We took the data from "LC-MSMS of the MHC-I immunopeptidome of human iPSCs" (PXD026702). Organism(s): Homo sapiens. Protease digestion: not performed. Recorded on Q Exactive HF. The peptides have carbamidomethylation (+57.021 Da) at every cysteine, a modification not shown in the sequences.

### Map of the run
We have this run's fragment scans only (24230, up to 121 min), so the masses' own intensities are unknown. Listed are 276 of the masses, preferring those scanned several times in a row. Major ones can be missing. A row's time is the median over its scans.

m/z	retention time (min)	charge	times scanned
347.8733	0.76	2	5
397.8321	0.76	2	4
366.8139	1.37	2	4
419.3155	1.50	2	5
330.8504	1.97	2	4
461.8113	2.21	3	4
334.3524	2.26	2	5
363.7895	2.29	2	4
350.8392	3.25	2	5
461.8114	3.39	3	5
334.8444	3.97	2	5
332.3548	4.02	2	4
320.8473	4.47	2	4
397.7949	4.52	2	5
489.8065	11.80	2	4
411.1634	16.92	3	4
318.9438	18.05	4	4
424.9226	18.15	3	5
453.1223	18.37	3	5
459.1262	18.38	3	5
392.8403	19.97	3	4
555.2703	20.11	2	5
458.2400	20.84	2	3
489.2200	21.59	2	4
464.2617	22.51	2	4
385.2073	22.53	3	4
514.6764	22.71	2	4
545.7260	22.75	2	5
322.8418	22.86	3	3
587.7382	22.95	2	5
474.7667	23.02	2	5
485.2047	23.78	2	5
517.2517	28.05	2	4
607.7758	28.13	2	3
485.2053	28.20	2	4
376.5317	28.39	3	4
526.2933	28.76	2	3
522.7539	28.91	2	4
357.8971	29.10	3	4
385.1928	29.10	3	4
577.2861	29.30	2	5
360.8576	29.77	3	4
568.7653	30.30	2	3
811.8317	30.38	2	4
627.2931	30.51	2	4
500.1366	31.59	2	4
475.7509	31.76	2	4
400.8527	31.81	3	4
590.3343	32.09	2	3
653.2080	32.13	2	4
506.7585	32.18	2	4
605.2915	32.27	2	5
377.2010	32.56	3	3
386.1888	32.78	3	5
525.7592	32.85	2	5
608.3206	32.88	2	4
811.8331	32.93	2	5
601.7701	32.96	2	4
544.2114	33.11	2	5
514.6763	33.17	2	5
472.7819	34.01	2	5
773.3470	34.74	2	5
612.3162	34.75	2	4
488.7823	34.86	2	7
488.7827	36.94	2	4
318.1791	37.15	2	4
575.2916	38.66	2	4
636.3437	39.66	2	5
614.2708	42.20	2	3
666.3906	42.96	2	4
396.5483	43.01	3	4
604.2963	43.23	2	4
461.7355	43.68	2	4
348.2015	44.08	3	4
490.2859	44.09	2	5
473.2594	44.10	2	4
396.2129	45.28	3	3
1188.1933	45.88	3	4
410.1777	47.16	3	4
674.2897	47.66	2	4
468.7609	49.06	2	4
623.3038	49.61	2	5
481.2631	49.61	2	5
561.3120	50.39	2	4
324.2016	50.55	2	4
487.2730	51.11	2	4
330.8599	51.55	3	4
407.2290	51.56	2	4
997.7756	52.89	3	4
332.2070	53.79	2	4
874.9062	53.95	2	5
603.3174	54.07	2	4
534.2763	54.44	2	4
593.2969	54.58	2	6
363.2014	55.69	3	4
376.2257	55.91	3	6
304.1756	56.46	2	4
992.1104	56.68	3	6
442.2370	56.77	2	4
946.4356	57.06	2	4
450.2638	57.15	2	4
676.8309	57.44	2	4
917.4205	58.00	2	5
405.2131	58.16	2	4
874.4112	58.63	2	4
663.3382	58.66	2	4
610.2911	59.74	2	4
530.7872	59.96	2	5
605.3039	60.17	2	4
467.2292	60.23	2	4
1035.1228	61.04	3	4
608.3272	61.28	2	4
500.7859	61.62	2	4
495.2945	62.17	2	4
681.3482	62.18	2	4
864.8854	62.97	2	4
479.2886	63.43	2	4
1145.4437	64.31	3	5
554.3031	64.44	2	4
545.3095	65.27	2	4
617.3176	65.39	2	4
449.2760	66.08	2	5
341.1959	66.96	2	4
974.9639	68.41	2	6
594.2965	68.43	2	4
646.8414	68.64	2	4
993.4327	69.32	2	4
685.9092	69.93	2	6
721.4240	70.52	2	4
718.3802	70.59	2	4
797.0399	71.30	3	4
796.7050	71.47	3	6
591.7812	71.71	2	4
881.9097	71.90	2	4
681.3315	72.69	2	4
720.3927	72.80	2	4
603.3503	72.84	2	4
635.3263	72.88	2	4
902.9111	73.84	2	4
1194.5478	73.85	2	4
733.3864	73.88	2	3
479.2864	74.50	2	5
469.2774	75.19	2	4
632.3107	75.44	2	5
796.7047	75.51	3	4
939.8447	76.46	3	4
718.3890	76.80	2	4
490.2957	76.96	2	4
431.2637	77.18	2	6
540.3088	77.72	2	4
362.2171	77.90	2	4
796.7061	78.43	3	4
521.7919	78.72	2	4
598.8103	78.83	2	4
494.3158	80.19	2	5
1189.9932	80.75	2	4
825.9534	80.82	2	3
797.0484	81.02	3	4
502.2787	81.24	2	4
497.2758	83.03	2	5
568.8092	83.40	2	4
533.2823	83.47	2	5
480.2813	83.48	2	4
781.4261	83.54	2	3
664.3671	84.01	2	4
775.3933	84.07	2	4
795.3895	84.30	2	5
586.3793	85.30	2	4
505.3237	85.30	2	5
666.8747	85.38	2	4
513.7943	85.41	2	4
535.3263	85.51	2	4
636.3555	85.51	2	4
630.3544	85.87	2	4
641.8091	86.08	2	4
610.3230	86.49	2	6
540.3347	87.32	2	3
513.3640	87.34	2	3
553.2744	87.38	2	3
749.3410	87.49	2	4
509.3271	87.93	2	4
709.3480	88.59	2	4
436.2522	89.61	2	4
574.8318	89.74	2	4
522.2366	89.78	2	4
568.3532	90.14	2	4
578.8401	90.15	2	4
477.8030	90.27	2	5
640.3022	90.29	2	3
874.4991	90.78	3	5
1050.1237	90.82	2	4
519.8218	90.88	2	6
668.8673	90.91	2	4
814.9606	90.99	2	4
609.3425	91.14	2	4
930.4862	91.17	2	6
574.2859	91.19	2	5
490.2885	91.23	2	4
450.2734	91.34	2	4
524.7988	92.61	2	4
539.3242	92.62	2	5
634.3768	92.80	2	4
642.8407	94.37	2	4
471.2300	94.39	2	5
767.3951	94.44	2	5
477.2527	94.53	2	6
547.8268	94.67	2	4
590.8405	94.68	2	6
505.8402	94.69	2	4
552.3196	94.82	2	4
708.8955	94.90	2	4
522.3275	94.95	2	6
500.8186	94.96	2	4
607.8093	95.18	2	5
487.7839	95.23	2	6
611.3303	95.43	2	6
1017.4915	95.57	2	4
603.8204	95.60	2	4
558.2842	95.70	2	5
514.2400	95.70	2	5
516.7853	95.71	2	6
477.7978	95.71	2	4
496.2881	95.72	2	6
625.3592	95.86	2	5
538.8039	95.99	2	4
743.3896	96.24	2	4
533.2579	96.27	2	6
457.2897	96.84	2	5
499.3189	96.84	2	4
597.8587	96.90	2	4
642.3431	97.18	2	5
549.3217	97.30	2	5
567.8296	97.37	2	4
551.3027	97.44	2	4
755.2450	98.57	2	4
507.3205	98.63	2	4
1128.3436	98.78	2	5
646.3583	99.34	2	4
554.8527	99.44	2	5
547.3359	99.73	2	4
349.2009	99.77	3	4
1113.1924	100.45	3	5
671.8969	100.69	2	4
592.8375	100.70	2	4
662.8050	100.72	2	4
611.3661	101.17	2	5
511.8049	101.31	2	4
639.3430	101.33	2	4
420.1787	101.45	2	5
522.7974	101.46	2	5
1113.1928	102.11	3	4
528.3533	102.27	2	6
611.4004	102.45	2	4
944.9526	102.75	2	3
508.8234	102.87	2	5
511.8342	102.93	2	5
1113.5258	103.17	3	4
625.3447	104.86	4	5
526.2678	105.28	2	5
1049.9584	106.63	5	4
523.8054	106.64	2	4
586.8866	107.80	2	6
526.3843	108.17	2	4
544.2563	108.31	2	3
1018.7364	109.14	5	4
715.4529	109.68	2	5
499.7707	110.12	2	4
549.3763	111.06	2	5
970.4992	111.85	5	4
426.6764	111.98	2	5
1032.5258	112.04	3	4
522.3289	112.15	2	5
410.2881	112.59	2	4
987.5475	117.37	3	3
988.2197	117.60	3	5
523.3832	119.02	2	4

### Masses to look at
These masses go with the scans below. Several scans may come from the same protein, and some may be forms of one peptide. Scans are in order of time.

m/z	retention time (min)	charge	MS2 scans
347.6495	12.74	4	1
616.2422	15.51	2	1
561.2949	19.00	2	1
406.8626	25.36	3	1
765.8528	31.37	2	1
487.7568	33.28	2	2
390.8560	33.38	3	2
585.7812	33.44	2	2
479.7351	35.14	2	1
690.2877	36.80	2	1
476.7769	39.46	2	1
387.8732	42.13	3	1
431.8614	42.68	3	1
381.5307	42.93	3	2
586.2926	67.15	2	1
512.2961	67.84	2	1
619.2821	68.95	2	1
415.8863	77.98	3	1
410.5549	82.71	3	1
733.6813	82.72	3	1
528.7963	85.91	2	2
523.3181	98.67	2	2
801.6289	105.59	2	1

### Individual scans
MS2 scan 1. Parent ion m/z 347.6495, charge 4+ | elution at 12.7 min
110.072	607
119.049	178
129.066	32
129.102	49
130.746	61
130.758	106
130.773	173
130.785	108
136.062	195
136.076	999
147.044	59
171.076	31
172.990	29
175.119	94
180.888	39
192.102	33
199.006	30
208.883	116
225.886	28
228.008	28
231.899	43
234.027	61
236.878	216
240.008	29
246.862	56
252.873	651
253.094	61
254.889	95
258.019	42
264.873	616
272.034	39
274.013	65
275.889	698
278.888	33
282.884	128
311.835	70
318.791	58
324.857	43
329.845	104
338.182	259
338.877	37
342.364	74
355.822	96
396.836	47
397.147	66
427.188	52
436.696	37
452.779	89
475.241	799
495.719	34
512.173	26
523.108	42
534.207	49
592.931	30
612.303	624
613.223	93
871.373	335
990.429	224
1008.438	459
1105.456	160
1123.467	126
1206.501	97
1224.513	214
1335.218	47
Explained peaks: y(1) +R (175.119); y(2) +Y (338.182); y(3) +H (475.241); y(4) +H (612.303); y(7) +GSD (871.373); y(8) +H (1008.438); y(9) +D (1123.467); y(10) +T (1224.513); y(7)-H2O^2 (427.188); y(8)-H2O (990.429); y(8)-H2O^2 (495.719); y(9)-H2O (1105.456); y(10)-H2O (1206.501); int DH (253.094); int DHGS (397.147); Imm-H (110.072); Imm-Y (136.076)
Ranked matches:
1) YTDHGSDHHYR (confidence 99%)

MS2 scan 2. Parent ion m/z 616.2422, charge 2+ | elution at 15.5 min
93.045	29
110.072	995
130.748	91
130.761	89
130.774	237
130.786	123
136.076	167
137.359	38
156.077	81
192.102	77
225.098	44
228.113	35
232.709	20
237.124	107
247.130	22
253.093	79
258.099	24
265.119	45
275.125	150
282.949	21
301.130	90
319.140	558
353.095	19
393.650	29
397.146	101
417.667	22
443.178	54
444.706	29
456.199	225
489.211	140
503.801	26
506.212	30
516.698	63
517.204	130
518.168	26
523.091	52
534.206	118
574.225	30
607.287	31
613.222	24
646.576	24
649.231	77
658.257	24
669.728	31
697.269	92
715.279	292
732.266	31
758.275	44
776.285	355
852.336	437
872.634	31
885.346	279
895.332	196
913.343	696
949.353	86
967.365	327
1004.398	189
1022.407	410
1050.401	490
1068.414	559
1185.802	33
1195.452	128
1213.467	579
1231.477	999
Compared with scan 1, the neutral mass is about 156.10 Da lighter. Moved by the same mass: scan 1's y(3) to 319.140 (y(2) here), y(4) to 456.199 (y(3) here), y(7) to 715.279 (y(6) here), y(8) to 852.336 (y(7) here), y(9) to 967.365 (y(8) here).
Explained peaks: y(2) +HY (319.140); y(3) +H (456.199); y(5) +SD (658.257); y(6) +G (715.279); y(7) +H (852.336); y(8) +D (967.365); y(9) +T (1068.414); b(2) +YT (265.119); b(4) +DH (517.204); b(5) +G (574.225); b(7) +SD (776.285); b(8) +H (913.343); b(9) +H (1050.401); y(2)-H2O (301.130); y(6)-H2O (697.269); y(7)-H2O^2 (417.667); y(8)-H2O (949.353); b(7)-H2O (758.275); b(8)-H2O (895.332); b(9)-H2O^2 (516.698); a(2) (237.124); a(4) (489.211); a(8) (885.346); a(9) (1022.407); precursor (1231.477); int DH-CO (225.098); int HH-CO (247.130); int DH (253.093); int HH (275.125); int DHGS (397.146); Imm-H (110.072); Imm-Y (136.076)
Ranked matches:
1) YTDHGSDHHY (confidence 99%)

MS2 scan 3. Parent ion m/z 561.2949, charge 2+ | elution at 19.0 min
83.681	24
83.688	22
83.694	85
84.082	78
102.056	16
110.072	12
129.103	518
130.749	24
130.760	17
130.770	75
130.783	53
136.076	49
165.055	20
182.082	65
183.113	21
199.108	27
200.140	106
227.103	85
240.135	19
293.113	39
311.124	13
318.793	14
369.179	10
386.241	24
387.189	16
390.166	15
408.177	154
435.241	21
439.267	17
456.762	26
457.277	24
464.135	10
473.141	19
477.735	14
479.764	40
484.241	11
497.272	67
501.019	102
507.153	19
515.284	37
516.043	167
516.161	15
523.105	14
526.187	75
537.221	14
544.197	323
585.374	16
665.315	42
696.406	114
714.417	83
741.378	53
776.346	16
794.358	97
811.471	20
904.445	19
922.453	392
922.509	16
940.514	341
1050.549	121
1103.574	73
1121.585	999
Explained peaks: y(1) +Y (182.082); y(2) +E (311.124); y(3) +P (408.177); y(4) +E (537.221); y(5) +K (665.315); y(6) +E (794.358); y(7) +K (922.453); y(8) +K (1050.549); b(2) +AK (200.140); b(4) +KE (457.277); b(5) +K (585.374); b(6) +E (714.417); b(7) +P (811.471); b(8) +E (940.514); y(2)-H2O (293.113); y(3)-H2O (390.166); y(6)-H2O (776.346); y(7)-H2O (904.445); b(2)-NH3 (183.113); b(4)-H2O (439.267); b(6)-H2O (696.406); b(8)-H2O (922.509); precursor (1121.585); int EKE-H2O (369.179); int KKE (386.241); int EKE (387.189); int EKEP (484.241); int KEKE (515.284); Imm-K-NH3 (84.082); Imm-E (102.056); Imm-Y (136.076)
Ranked matches:
1) AKKEKEPEY (confidence 99%)

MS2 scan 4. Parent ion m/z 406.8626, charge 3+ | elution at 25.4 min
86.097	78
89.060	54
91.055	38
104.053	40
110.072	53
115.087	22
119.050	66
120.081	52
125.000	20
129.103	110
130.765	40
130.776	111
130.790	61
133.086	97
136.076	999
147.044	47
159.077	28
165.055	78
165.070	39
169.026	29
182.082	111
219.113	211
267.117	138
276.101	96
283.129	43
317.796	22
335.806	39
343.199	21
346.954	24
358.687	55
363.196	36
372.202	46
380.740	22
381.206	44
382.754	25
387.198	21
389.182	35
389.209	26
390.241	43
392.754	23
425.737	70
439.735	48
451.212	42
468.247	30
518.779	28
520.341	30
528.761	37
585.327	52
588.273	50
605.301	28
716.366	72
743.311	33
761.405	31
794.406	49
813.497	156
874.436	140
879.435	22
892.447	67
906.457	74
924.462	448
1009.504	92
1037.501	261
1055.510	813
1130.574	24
Explained peaks: y(1) +Y (182.082); y(2) +T (283.129); y(4) +KG (468.247); y(5) +H (605.301); y(6) +R (761.405); y(6)^2 (381.206); y(7) +Y (924.462); y(8) +M (1055.510); b(6) (879.435); b(8) +GT (1037.501); y(5)-NH3 (588.273); y(6)-H2O^2 (372.202); y(7)-H2O (906.457); a(2) (267.117); a(8) (1009.504); int GT (159.077); int MYR (451.212); int YRHK (585.327); Imm-M (104.053); Imm-H (110.072); Imm-Y (136.076)
Ranked matches:
1) YMYRHKGTY (confidence 80%)
2) YM[Oxidation]FRHKGTY (confidence 15%)
Different peptides fit this precursor.

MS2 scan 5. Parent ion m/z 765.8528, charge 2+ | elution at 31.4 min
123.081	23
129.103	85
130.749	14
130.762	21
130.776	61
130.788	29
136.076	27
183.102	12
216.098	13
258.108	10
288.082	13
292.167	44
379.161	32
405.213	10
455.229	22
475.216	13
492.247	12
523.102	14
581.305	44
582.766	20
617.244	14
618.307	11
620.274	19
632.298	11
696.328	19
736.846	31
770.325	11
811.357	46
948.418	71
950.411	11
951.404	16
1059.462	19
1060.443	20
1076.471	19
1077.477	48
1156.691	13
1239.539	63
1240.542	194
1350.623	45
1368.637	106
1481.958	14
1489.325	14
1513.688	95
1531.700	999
Explained peaks: y(5) (581.305); y(6) +D (696.328); y(7) +D (811.357); y(8) +H (948.418); y(9) +Q (1076.471); y(10) +Y (1239.539); y(10)^2 (620.274); b(2) +YK (292.167); b(3) +Y (455.229); b(7) (950.411); y(11)-NH3 (1350.623); Imm-Y (136.076)
Ranked matches:
1) YKYQHDDGRVSY (confidence 99%)

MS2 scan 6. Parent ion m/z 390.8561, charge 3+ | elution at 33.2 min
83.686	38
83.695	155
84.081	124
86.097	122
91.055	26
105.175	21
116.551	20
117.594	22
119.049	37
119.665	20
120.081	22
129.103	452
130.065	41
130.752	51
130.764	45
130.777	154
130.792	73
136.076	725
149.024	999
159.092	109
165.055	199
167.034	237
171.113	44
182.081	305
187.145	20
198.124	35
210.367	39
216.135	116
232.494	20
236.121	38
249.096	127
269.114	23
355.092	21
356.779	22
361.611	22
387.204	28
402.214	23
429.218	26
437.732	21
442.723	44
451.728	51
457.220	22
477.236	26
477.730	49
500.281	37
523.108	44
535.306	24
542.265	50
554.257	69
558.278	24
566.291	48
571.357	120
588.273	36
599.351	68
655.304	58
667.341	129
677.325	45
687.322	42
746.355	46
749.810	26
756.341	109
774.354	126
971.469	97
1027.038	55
Explained peaks: y(1) +Y (182.081); y(2) +S (269.114); y(4) +RE (554.257); y(5) +T (655.304); y(8)^2 +KWN (542.265); b(2) +SK (216.135); b(3) +W (402.214); b(6)^2 +NTR (387.204); b(7)^2 +E (451.728); b(2)-H2O (198.124); b(7)-H2O^2 (442.723); b(8)-H2O (971.469); int WNTR (558.278); Imm-K-NH3 (84.081); Imm-Y (136.076); Imm-W (159.092)
Ranked matches:
1) SKWNTRESY (confidence 99%)

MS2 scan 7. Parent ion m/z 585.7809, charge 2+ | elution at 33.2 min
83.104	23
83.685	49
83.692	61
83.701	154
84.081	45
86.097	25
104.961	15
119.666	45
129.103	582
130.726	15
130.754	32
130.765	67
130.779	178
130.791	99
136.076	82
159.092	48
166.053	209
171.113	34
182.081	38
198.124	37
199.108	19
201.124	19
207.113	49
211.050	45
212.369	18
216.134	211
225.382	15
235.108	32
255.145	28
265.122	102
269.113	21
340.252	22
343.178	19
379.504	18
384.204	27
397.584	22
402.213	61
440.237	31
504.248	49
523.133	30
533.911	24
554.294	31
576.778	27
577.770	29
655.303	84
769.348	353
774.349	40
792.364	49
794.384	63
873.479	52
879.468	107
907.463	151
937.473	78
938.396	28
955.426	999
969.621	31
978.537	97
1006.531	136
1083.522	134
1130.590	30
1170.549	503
Same neutral mass as scan 6, in a different charge state and at about the same time. Recurring here: scan 6's b(2), b(3), y(1), y(2) and y(5).
Explained peaks: y(1) +Y (182.081); y(2) +S (269.113); y(5) +TRE (655.303); y(6) +N (769.348); y(7) +W (955.426); y(8) +K (1083.522); b(2) +SK (216.134); b(3) +W (402.213); y(7)-NH3 (938.396); b(2)-H2O (198.124); b(2)-NH3 (199.108); b(3)-H2O (384.204); precursor-H2O^2 (576.778); precursor (1170.549); Imm-K-NH3 (84.081); Imm-Y (136.076); Imm-W (159.092)
Ranked matches:
1) SKWNTRESY (confidence 99%)
Another precursor seems to contribute: YASGRTTGIVM[Oxidation] [z=2] - y(1) (166.053); b(2) (235.108); y(2) (265.122); b(8) (794.384); b(9) (907.463); y(9) (937.473); b(10) (1006.531)

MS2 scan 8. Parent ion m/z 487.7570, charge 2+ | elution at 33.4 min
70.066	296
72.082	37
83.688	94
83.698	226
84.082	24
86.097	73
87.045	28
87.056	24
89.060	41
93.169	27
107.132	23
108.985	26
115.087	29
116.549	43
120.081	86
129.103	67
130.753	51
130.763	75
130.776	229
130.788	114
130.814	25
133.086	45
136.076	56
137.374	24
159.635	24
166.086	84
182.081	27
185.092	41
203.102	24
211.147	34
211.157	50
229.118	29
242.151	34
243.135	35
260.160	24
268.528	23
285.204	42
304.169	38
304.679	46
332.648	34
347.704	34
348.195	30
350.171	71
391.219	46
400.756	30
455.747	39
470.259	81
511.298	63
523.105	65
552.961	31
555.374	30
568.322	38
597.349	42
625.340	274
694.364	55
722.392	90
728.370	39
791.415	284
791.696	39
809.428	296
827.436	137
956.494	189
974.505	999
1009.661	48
Explained peaks: y(1) +F (166.086); y(3) +PS (350.171); b(2) +RK (285.204); b(4) +PE (511.298); b(5) +G (568.322); b(6) +G (625.340); b(7) +P (722.392); b(8) +S (809.428); b(6)-H2O^2 (304.169); b(8)-H2O (791.415); a(6) (597.349); precursor (974.505); Imm-P (70.066); Imm-K-NH3 (84.082); Imm-F (120.081)
Ranked matches:
1) RKPEGGPSF (confidence 99%)

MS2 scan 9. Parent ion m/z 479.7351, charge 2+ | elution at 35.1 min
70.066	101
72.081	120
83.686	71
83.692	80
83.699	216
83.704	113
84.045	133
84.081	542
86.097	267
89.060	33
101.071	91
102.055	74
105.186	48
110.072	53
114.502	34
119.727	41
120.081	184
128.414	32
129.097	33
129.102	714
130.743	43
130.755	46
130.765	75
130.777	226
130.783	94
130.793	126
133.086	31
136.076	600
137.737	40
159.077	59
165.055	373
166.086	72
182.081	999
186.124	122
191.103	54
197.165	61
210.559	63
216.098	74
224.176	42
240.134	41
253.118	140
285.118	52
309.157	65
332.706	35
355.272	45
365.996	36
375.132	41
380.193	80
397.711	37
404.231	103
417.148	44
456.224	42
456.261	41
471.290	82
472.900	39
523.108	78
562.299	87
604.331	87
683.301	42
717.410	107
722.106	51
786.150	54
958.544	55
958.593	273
Explained peaks: y(1) +Y (182.081); y(2) +A (253.118); b(2) +GK (186.124); b(4) +AF (404.231); b(3)-NH3 (240.134); b(8)-H2O^2 (380.193); Imm-Q-NH3 (84.045); Imm-K-NH3 (84.081); Imm-Q (101.071); Imm-F (120.081); Imm-Y (136.076)
Ranked matches:
1) GKAFSQSAY (confidence 98%)

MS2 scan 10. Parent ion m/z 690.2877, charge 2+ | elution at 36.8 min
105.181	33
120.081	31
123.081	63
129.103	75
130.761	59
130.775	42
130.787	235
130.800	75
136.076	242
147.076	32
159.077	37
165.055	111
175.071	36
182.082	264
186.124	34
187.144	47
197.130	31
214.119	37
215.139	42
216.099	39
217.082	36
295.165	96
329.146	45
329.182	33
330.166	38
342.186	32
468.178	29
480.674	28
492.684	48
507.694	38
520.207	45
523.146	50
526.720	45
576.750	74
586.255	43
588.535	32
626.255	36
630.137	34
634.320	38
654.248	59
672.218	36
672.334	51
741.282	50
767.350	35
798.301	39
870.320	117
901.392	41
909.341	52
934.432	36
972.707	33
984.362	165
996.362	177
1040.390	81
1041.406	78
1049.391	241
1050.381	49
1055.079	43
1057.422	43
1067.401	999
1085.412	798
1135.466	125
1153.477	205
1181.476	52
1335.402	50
Explained peaks: y(1) +Y (182.082); y(2) +L (295.165); b(2) +AS (159.077); b(6) (654.248); b(7) +S (741.282); b(8) +E (870.320); b(9) +N (984.362); b(9)^2 (492.684); b(10) +T (1085.412); b(10)-H2O (1067.401); b(11)-NH3 (1181.476); a(6) (626.255); a(10) (1057.422); int TL-CO (187.144); int TL-H2O (197.130); int TL (215.139); int NT (216.099); int SE (217.082); int NTL (329.182); Imm-Y (136.076)
Ranked matches:
1) ASEDNHSENTLY (confidence 95%)

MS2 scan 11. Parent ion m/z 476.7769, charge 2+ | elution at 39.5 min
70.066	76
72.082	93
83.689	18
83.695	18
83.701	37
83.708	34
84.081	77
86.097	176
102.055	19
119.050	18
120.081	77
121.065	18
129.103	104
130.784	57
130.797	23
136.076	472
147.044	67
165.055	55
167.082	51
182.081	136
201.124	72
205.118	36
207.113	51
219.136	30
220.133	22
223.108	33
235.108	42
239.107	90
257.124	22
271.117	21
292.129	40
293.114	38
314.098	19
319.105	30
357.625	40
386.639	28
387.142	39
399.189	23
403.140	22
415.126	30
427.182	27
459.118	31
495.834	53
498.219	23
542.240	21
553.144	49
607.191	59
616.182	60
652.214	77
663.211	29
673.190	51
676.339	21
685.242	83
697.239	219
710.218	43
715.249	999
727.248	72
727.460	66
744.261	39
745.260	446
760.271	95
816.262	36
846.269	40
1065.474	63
Explained peaks: none
Ranked matches: none found

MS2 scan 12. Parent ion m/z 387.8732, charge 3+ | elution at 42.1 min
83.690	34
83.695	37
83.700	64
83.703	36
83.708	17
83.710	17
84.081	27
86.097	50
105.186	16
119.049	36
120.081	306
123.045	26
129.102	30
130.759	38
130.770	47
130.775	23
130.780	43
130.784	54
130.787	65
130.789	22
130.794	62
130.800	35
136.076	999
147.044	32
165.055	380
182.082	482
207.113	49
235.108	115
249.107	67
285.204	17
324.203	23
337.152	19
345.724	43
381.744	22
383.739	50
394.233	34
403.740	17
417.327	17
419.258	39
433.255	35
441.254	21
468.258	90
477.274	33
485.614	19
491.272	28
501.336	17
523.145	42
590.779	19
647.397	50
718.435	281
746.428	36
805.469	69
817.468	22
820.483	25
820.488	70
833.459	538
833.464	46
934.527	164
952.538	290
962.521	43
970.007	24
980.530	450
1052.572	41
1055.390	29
Explained peaks: y(1) +Y (182.082); b(2) +RK (285.204); b(5) +KAY (647.397); b(5)^2 (324.203); b(6) +A (718.435); b(7) +D (833.464); b(8) +F (980.530); b(8)-H2O (962.521); a(7) (805.469); a(8) (952.538); int AY-CO (207.113); int AY (235.108); Imm-K-NH3 (84.081); Imm-F (120.081); Imm-Y (136.076)
Ranked matches:
1) RKKAYADFY (confidence 99%)

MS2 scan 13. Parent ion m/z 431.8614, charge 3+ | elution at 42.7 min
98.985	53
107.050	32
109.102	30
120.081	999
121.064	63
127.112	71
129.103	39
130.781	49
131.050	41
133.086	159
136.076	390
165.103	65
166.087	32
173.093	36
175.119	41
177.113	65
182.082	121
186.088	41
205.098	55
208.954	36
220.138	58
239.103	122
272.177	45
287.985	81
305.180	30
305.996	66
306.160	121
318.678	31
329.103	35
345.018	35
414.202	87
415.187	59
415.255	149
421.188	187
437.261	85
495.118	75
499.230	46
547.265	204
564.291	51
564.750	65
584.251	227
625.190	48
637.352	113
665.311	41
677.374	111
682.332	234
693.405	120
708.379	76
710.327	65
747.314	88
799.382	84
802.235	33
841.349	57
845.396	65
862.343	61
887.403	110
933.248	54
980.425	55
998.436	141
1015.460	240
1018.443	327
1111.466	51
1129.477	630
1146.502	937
Explained peaks: y(2) +RM (306.160); y(3) +D (421.188); y(4) +Y (584.251); y(5) +Y (747.314); y(6) +D (862.343); y(7) +R (1018.443); y(8) +Q (1146.502); b(4) (547.265); b(5) +Y (710.327); y(8)-NH3 (1129.477); y(8)-H2O^2 (564.750); a(5) (682.332); Imm-F (120.081); Imm-Y (136.076)
Ranked matches:
1) FQRDYYDRM (confidence 99%)

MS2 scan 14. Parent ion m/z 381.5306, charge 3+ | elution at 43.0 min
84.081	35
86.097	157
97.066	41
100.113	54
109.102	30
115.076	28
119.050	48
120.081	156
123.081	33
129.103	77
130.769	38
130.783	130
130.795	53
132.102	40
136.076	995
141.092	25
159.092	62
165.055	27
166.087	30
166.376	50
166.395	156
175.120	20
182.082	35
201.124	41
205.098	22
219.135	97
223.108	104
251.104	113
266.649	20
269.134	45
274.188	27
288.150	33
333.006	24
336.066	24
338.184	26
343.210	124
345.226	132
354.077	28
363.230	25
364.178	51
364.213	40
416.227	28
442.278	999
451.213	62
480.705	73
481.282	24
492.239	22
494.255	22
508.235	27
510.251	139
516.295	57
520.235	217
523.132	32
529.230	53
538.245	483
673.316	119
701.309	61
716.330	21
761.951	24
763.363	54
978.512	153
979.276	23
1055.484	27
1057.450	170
Explained peaks: y(2) +RV (274.188); y(3) +A (345.226); y(4) +P (442.278); b(2) +RM (288.150); b(3) +Y (451.213); b(4) +S (538.245); b(5) +Y (701.309); b(4)-H2O (520.235); a(4) (510.251); a(5) (673.316); int YS-CO (223.108); int YS (251.104); Imm-Y (136.076)
Ranked matches:
1) RMYSYPARV (confidence 99%)

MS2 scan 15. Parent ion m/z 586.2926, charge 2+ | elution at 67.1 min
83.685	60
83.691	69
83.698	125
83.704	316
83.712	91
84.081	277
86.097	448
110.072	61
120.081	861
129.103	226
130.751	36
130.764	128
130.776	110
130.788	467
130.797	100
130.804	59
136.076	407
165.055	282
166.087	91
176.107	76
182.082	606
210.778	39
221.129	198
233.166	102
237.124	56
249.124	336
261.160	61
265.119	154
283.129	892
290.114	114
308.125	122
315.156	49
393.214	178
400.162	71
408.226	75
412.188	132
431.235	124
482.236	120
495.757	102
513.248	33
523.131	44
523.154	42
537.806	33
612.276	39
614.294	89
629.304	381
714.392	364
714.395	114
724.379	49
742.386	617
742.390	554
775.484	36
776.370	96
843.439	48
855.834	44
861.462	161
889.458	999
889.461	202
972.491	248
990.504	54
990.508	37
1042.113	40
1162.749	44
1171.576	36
Explained peaks: y(1) +Y (182.082); y(2) +T (283.129); b(4) (482.236); b(5) +F (629.304); b(5)^2 (315.156); b(6) +I (742.390); b(7) +F (889.458); b(8) +T (990.504); b(8)^2 (495.757); y(2)-H2O (265.119); y(3)-H2O (412.188); b(5)-NH3 (612.276); b(6)-H2O (724.379); b(8)-H2O (972.491); a(6) (714.395); a(7) (861.462); precursor (1171.576); int FT-CO (221.129); int FI-CO (233.166); int FT (249.124); int FI (261.160); int DHF (400.162); int FIF (408.226); int DHFI (513.248); Imm-K-NH3 (84.081); Imm-L/I (86.097); Imm-H (110.072); Imm-F (120.081); Imm-Y (136.076)
Ranked matches:
1) KTDHFIFTY (confidence 99%)

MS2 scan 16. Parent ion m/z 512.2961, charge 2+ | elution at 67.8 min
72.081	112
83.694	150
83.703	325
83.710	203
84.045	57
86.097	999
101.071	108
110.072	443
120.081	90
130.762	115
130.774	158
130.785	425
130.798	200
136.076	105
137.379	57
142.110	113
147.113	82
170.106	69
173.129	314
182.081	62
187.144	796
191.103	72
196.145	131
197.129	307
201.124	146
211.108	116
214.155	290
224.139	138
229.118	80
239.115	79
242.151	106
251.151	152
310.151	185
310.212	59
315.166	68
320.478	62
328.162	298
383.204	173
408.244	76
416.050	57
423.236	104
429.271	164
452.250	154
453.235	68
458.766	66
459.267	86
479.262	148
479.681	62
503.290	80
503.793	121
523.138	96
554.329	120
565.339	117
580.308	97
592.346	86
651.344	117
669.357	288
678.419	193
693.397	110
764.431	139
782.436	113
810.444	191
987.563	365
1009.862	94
Explained peaks: y(2) +TA (191.103); y(3) +H (328.162); y(5) +II (554.329); y(6) +D (669.357); y(7) +I (782.436); b(2) +QL (242.151); y(3)-H2O (310.151); y(4)-H2O (423.236); y(6)-H2O (651.344); y(7)-H2O (764.431); b(2)-H2O (224.139); b(4)-H2O (452.250); b(4)-NH3 (453.235); b(5)-H2O (565.339); b(6)-H2O (678.419); b(7)-H2O^2 (408.244); b(8)-H2O^2 (458.766); a(1) (101.071); a(2) (214.155); precursor-H2O^2 (503.290); int ID-CO (201.124); int ID (229.118); int HT (239.115); int IH (251.151); int DIIH (479.262); Imm-Q-NH3 (84.045); Imm-L/I (86.097); Imm-H (110.072)
Ranked matches:
1) QLIDIIHTA (confidence 99%)

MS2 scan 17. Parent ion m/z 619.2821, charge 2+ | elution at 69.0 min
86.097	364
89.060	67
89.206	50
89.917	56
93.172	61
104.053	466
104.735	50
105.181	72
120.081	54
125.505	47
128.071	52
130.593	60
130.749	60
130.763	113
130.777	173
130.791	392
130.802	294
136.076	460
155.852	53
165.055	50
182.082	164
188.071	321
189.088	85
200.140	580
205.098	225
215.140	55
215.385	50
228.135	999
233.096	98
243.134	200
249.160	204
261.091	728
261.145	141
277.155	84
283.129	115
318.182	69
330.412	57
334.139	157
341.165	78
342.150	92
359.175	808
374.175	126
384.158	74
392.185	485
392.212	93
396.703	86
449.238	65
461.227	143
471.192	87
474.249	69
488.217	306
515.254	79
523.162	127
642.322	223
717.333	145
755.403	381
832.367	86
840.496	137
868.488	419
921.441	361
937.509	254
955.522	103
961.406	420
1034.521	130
Explained peaks: y(1) +W (205.098); y(3) +GP (359.175); y(6) +VQM (717.333); y(8) +DE (961.406); b(2) +LY (277.155); b(3) +D (392.185); b(3)-H2O (374.175); a(2) (249.160); int EVQM (488.217); Imm-L/I (86.097); Imm-M (104.053); Imm-Y (136.076)
Ranked matches:
1) LYDEVQMGPW (confidence 45%)
2) another sequence or form (confidence 55%)

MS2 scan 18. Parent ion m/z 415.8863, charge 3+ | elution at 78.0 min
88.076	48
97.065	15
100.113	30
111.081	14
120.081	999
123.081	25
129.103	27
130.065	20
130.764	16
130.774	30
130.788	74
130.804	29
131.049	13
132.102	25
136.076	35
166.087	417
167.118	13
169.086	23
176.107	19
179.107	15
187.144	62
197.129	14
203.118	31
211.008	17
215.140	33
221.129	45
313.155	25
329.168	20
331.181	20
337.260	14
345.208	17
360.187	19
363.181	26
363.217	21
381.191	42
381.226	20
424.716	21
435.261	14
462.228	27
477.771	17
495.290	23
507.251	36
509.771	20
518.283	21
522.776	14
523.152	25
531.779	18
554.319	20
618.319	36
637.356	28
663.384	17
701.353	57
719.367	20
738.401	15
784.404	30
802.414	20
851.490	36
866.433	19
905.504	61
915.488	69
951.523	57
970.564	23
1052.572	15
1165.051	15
Explained peaks: y(1) +F (166.087); y(2) +F (313.155); b(4) (618.319); b(5) +T (719.367); b(5)^2 (360.187); b(4)-CH4SO (554.319); b(5)-H2O (701.353); b(7)-H2O (915.488); b(8)-H2O^2 (531.779); a(3) (462.228); int TL-CO (187.144); int TL-H2O (197.129); int TL (215.140); Imm-F (120.081)
Ranked matches:
1) RM[Oxidation]WKTLTFF (confidence 95%)

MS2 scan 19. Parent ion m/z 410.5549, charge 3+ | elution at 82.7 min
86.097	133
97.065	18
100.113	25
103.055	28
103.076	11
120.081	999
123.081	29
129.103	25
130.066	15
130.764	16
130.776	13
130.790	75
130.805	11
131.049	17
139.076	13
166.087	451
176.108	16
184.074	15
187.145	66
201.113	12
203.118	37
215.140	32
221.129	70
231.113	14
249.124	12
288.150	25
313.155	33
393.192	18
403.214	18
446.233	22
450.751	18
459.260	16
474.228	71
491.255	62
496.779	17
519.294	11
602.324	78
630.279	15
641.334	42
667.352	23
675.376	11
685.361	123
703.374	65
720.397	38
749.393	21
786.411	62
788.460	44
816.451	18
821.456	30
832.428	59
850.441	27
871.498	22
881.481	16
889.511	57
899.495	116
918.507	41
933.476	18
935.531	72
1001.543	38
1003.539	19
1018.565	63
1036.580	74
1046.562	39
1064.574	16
Compared with scan 18, this peptide measures about 15.99 Da lighter. Shared peaks include that scan's y(1) and y(2). Moved by the same mass: that scan's b(4) to 602.324, b(5) to 703.374.
Explained peaks: y(1) +F (166.087); y(2) +F (313.155); b(2) +RM (288.150); b(3) +W (474.228); b(4) +K (602.324); b(5) +T (703.374); b(6) +L (816.451); b(7)^2 +T (459.260); b(8) +F (1064.574); b(5)-H2O (685.361); b(7)-H2O (899.495); b(8)-H2O (1046.562); a(3) (446.233); a(5) (675.376); a(6) (788.460); a(8) (1036.580); int TL-CO (187.145); int TL (215.140); int TF-CO (221.129); int TF-H2O (231.113); int TF (249.124); Imm-L/I (86.097); Imm-F (120.081)
Ranked matches:
1) RMWKTLTFF (confidence 99%)

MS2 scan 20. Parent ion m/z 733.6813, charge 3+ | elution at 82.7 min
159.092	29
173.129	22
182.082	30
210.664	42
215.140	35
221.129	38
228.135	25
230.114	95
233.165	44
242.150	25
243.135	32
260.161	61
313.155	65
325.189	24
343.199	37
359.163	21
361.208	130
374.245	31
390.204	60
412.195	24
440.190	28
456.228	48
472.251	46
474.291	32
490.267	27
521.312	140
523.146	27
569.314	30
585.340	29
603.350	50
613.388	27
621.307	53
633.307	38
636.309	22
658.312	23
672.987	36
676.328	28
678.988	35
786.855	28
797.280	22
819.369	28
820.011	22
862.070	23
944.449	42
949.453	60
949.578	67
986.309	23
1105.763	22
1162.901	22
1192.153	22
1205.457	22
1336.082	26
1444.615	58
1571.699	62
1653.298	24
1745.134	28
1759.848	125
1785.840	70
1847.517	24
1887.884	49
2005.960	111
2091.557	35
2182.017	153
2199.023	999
Against scan 19, this peptide measures about 969.38 Da heavier. The peaks in common include that scan's y(2). Shifted by that mass: scan 19's b(4) to 1571.699 (b(15) here), b(6) to 1785.840 (b(17) here).
Explained peaks: y(2) +FF (313.155); y(15) (1759.848); b(5) (440.190); b(15) (1571.699); b(17) +TL (1785.840); a(5) (412.195); precursor (2199.023); Imm-W (159.092)
Ranked matches:
1) SSGAHGEEGSARMWKTLTFF (confidence 60%)
2) another sequence or form (confidence 40%)

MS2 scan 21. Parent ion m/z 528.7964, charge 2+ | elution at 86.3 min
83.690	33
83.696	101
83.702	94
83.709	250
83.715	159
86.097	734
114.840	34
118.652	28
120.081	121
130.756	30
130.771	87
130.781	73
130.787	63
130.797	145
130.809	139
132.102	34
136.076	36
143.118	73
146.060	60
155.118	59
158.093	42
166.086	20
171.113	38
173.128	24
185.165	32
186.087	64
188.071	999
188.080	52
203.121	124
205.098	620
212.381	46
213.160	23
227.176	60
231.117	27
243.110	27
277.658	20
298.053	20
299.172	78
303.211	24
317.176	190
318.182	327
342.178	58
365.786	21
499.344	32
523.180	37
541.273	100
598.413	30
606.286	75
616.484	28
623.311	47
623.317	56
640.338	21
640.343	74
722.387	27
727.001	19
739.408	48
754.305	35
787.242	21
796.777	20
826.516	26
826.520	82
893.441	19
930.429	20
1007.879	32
Explained peaks: y(1) +W (205.098); y(2) +L (318.182); b(2) +NA (186.087); b(3) +L (299.172); b(5) +NQ (541.273); b(6) +V (640.343); b(7) +V (739.408); b(6)-NH3 (623.317); b(7)-NH3 (722.387); a(2) (158.093); int NQV (342.178); Imm-L/I (86.097)
Ranked matches:
1) NALNQVVLW (confidence 99%)

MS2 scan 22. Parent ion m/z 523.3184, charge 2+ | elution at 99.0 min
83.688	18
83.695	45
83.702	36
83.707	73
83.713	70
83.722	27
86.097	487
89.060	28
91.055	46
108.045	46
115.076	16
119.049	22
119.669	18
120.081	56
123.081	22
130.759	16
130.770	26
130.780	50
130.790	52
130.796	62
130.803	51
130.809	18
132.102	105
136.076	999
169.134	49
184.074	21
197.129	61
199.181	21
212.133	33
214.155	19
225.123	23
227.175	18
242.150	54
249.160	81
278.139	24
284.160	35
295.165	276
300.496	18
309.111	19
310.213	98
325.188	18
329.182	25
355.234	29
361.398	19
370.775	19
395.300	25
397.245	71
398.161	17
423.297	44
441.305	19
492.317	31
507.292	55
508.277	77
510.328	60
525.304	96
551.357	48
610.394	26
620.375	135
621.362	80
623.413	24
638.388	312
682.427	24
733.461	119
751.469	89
Explained peaks: y(1) +L (132.102); y(2) +Y (295.165); b(2) +QL (242.150); b(3) +S (329.182); b(5) +PV (525.304); b(6) +L (638.388); b(7) +L (751.469); b(2)-NH3 (225.123); b(5)-H2O (507.292); b(5)-NH3 (508.277); b(6)-H2O (620.375); b(6)-NH3 (621.362); b(7)-H2O (733.461); a(2) (214.155); a(6) (610.394); int PV-CO (169.134); int PV (197.129); int LL-CO (199.181); int LL (227.175); int SPV (284.160); int PVL (310.213); int LSPV (397.245); int PVLL (423.297); Imm-L/I (86.097); Imm-Y (136.076)
Ranked matches:
1) QLSPVLLYL (confidence 99%)

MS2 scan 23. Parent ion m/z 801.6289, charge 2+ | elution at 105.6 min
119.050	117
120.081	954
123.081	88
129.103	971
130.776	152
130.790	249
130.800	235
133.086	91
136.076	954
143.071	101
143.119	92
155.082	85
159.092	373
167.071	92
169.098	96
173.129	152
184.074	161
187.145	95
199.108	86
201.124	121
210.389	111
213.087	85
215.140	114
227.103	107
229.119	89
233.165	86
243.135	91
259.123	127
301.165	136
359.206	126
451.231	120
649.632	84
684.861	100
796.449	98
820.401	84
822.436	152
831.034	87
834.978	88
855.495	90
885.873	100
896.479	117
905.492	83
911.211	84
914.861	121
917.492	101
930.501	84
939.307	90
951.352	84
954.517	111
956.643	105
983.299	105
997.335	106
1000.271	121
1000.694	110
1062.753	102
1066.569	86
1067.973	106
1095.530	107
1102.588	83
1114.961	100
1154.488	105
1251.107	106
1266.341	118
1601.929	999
Explained peaks: none
Ranked matches: unassigned

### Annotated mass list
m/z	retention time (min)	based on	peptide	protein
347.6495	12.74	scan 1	YTDHGSDHHYR	RBM7
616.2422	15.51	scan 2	YTDHGSDHHY	RBM7
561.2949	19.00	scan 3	AKKEKEPEY	STAU1
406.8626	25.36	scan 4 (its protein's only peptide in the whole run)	YMYRHKGTY (uncertain)	GYPC, if the peptide is right (rests on one peptide)
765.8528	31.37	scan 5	YKYQHDDGRVSY	GMFB
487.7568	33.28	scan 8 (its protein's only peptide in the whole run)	RKPEGGPSF	ZNF445 (rests on one peptide)
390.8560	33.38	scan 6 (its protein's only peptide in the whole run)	SKWNTRESY	EBNA1BP2 (rests on one peptide)
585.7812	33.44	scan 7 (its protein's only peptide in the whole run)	SKWNTRESY	EBNA1BP2 (rests on one peptide)
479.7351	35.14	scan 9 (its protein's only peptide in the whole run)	GKAFSQSAY	ZNF71 (or a close relative) (rests on one peptide)
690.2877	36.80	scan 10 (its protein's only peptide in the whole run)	ASEDNHSENTLY	SRFBP1 (rests on one peptide)
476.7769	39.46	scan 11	no label	-
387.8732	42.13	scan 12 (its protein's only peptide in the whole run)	RKKAYADFY	COX6C (rests on one peptide)
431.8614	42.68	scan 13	FQRDYYDRM	HNRNPC
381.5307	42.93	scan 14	RMYSYPARV	HNRNPC
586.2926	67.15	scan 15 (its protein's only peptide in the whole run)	KTDHFIFTY	LRRC42 (rests on one peptide)
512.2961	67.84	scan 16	QLIDIIHTA	TEX10
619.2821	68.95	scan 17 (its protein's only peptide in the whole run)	LYDEVQMGPW (only a guess)	NPHS1, if the peptide is right (rests on one peptide)
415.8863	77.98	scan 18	RM[Oxidation]WKTLTFF	COX6A1
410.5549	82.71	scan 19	RMWKTLTFF	COX6A1
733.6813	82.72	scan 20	SSGAHGEEGSARMWKTLTFF (uncertain)	COX6A1, if the peptide is right
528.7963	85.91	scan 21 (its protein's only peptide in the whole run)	NALNQVVLW	SPCS3 (rests on one peptide)
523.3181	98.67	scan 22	QLSPVLLYL	TEX10
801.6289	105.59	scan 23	no label	-

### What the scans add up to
- Scans 1 and 2: 2 peptides of RNA-binding protein 7 (RBM7, Q9Y580). These scans cover residues 219-229 of its 266 residues.
- Scans 13 and 14: 2 peptides of Heterogeneous nuclear ribonucleoproteins C1/C2 (HNRNPC, P07910). These scans cover residues 128-143 of its 306 residues.
- Scans 16 and 22: 2 peptides of Testis-expressed protein 10 (TEX10, Q9NXF1). These scans cover residues 572-580 and 712-720 of its 929 residues.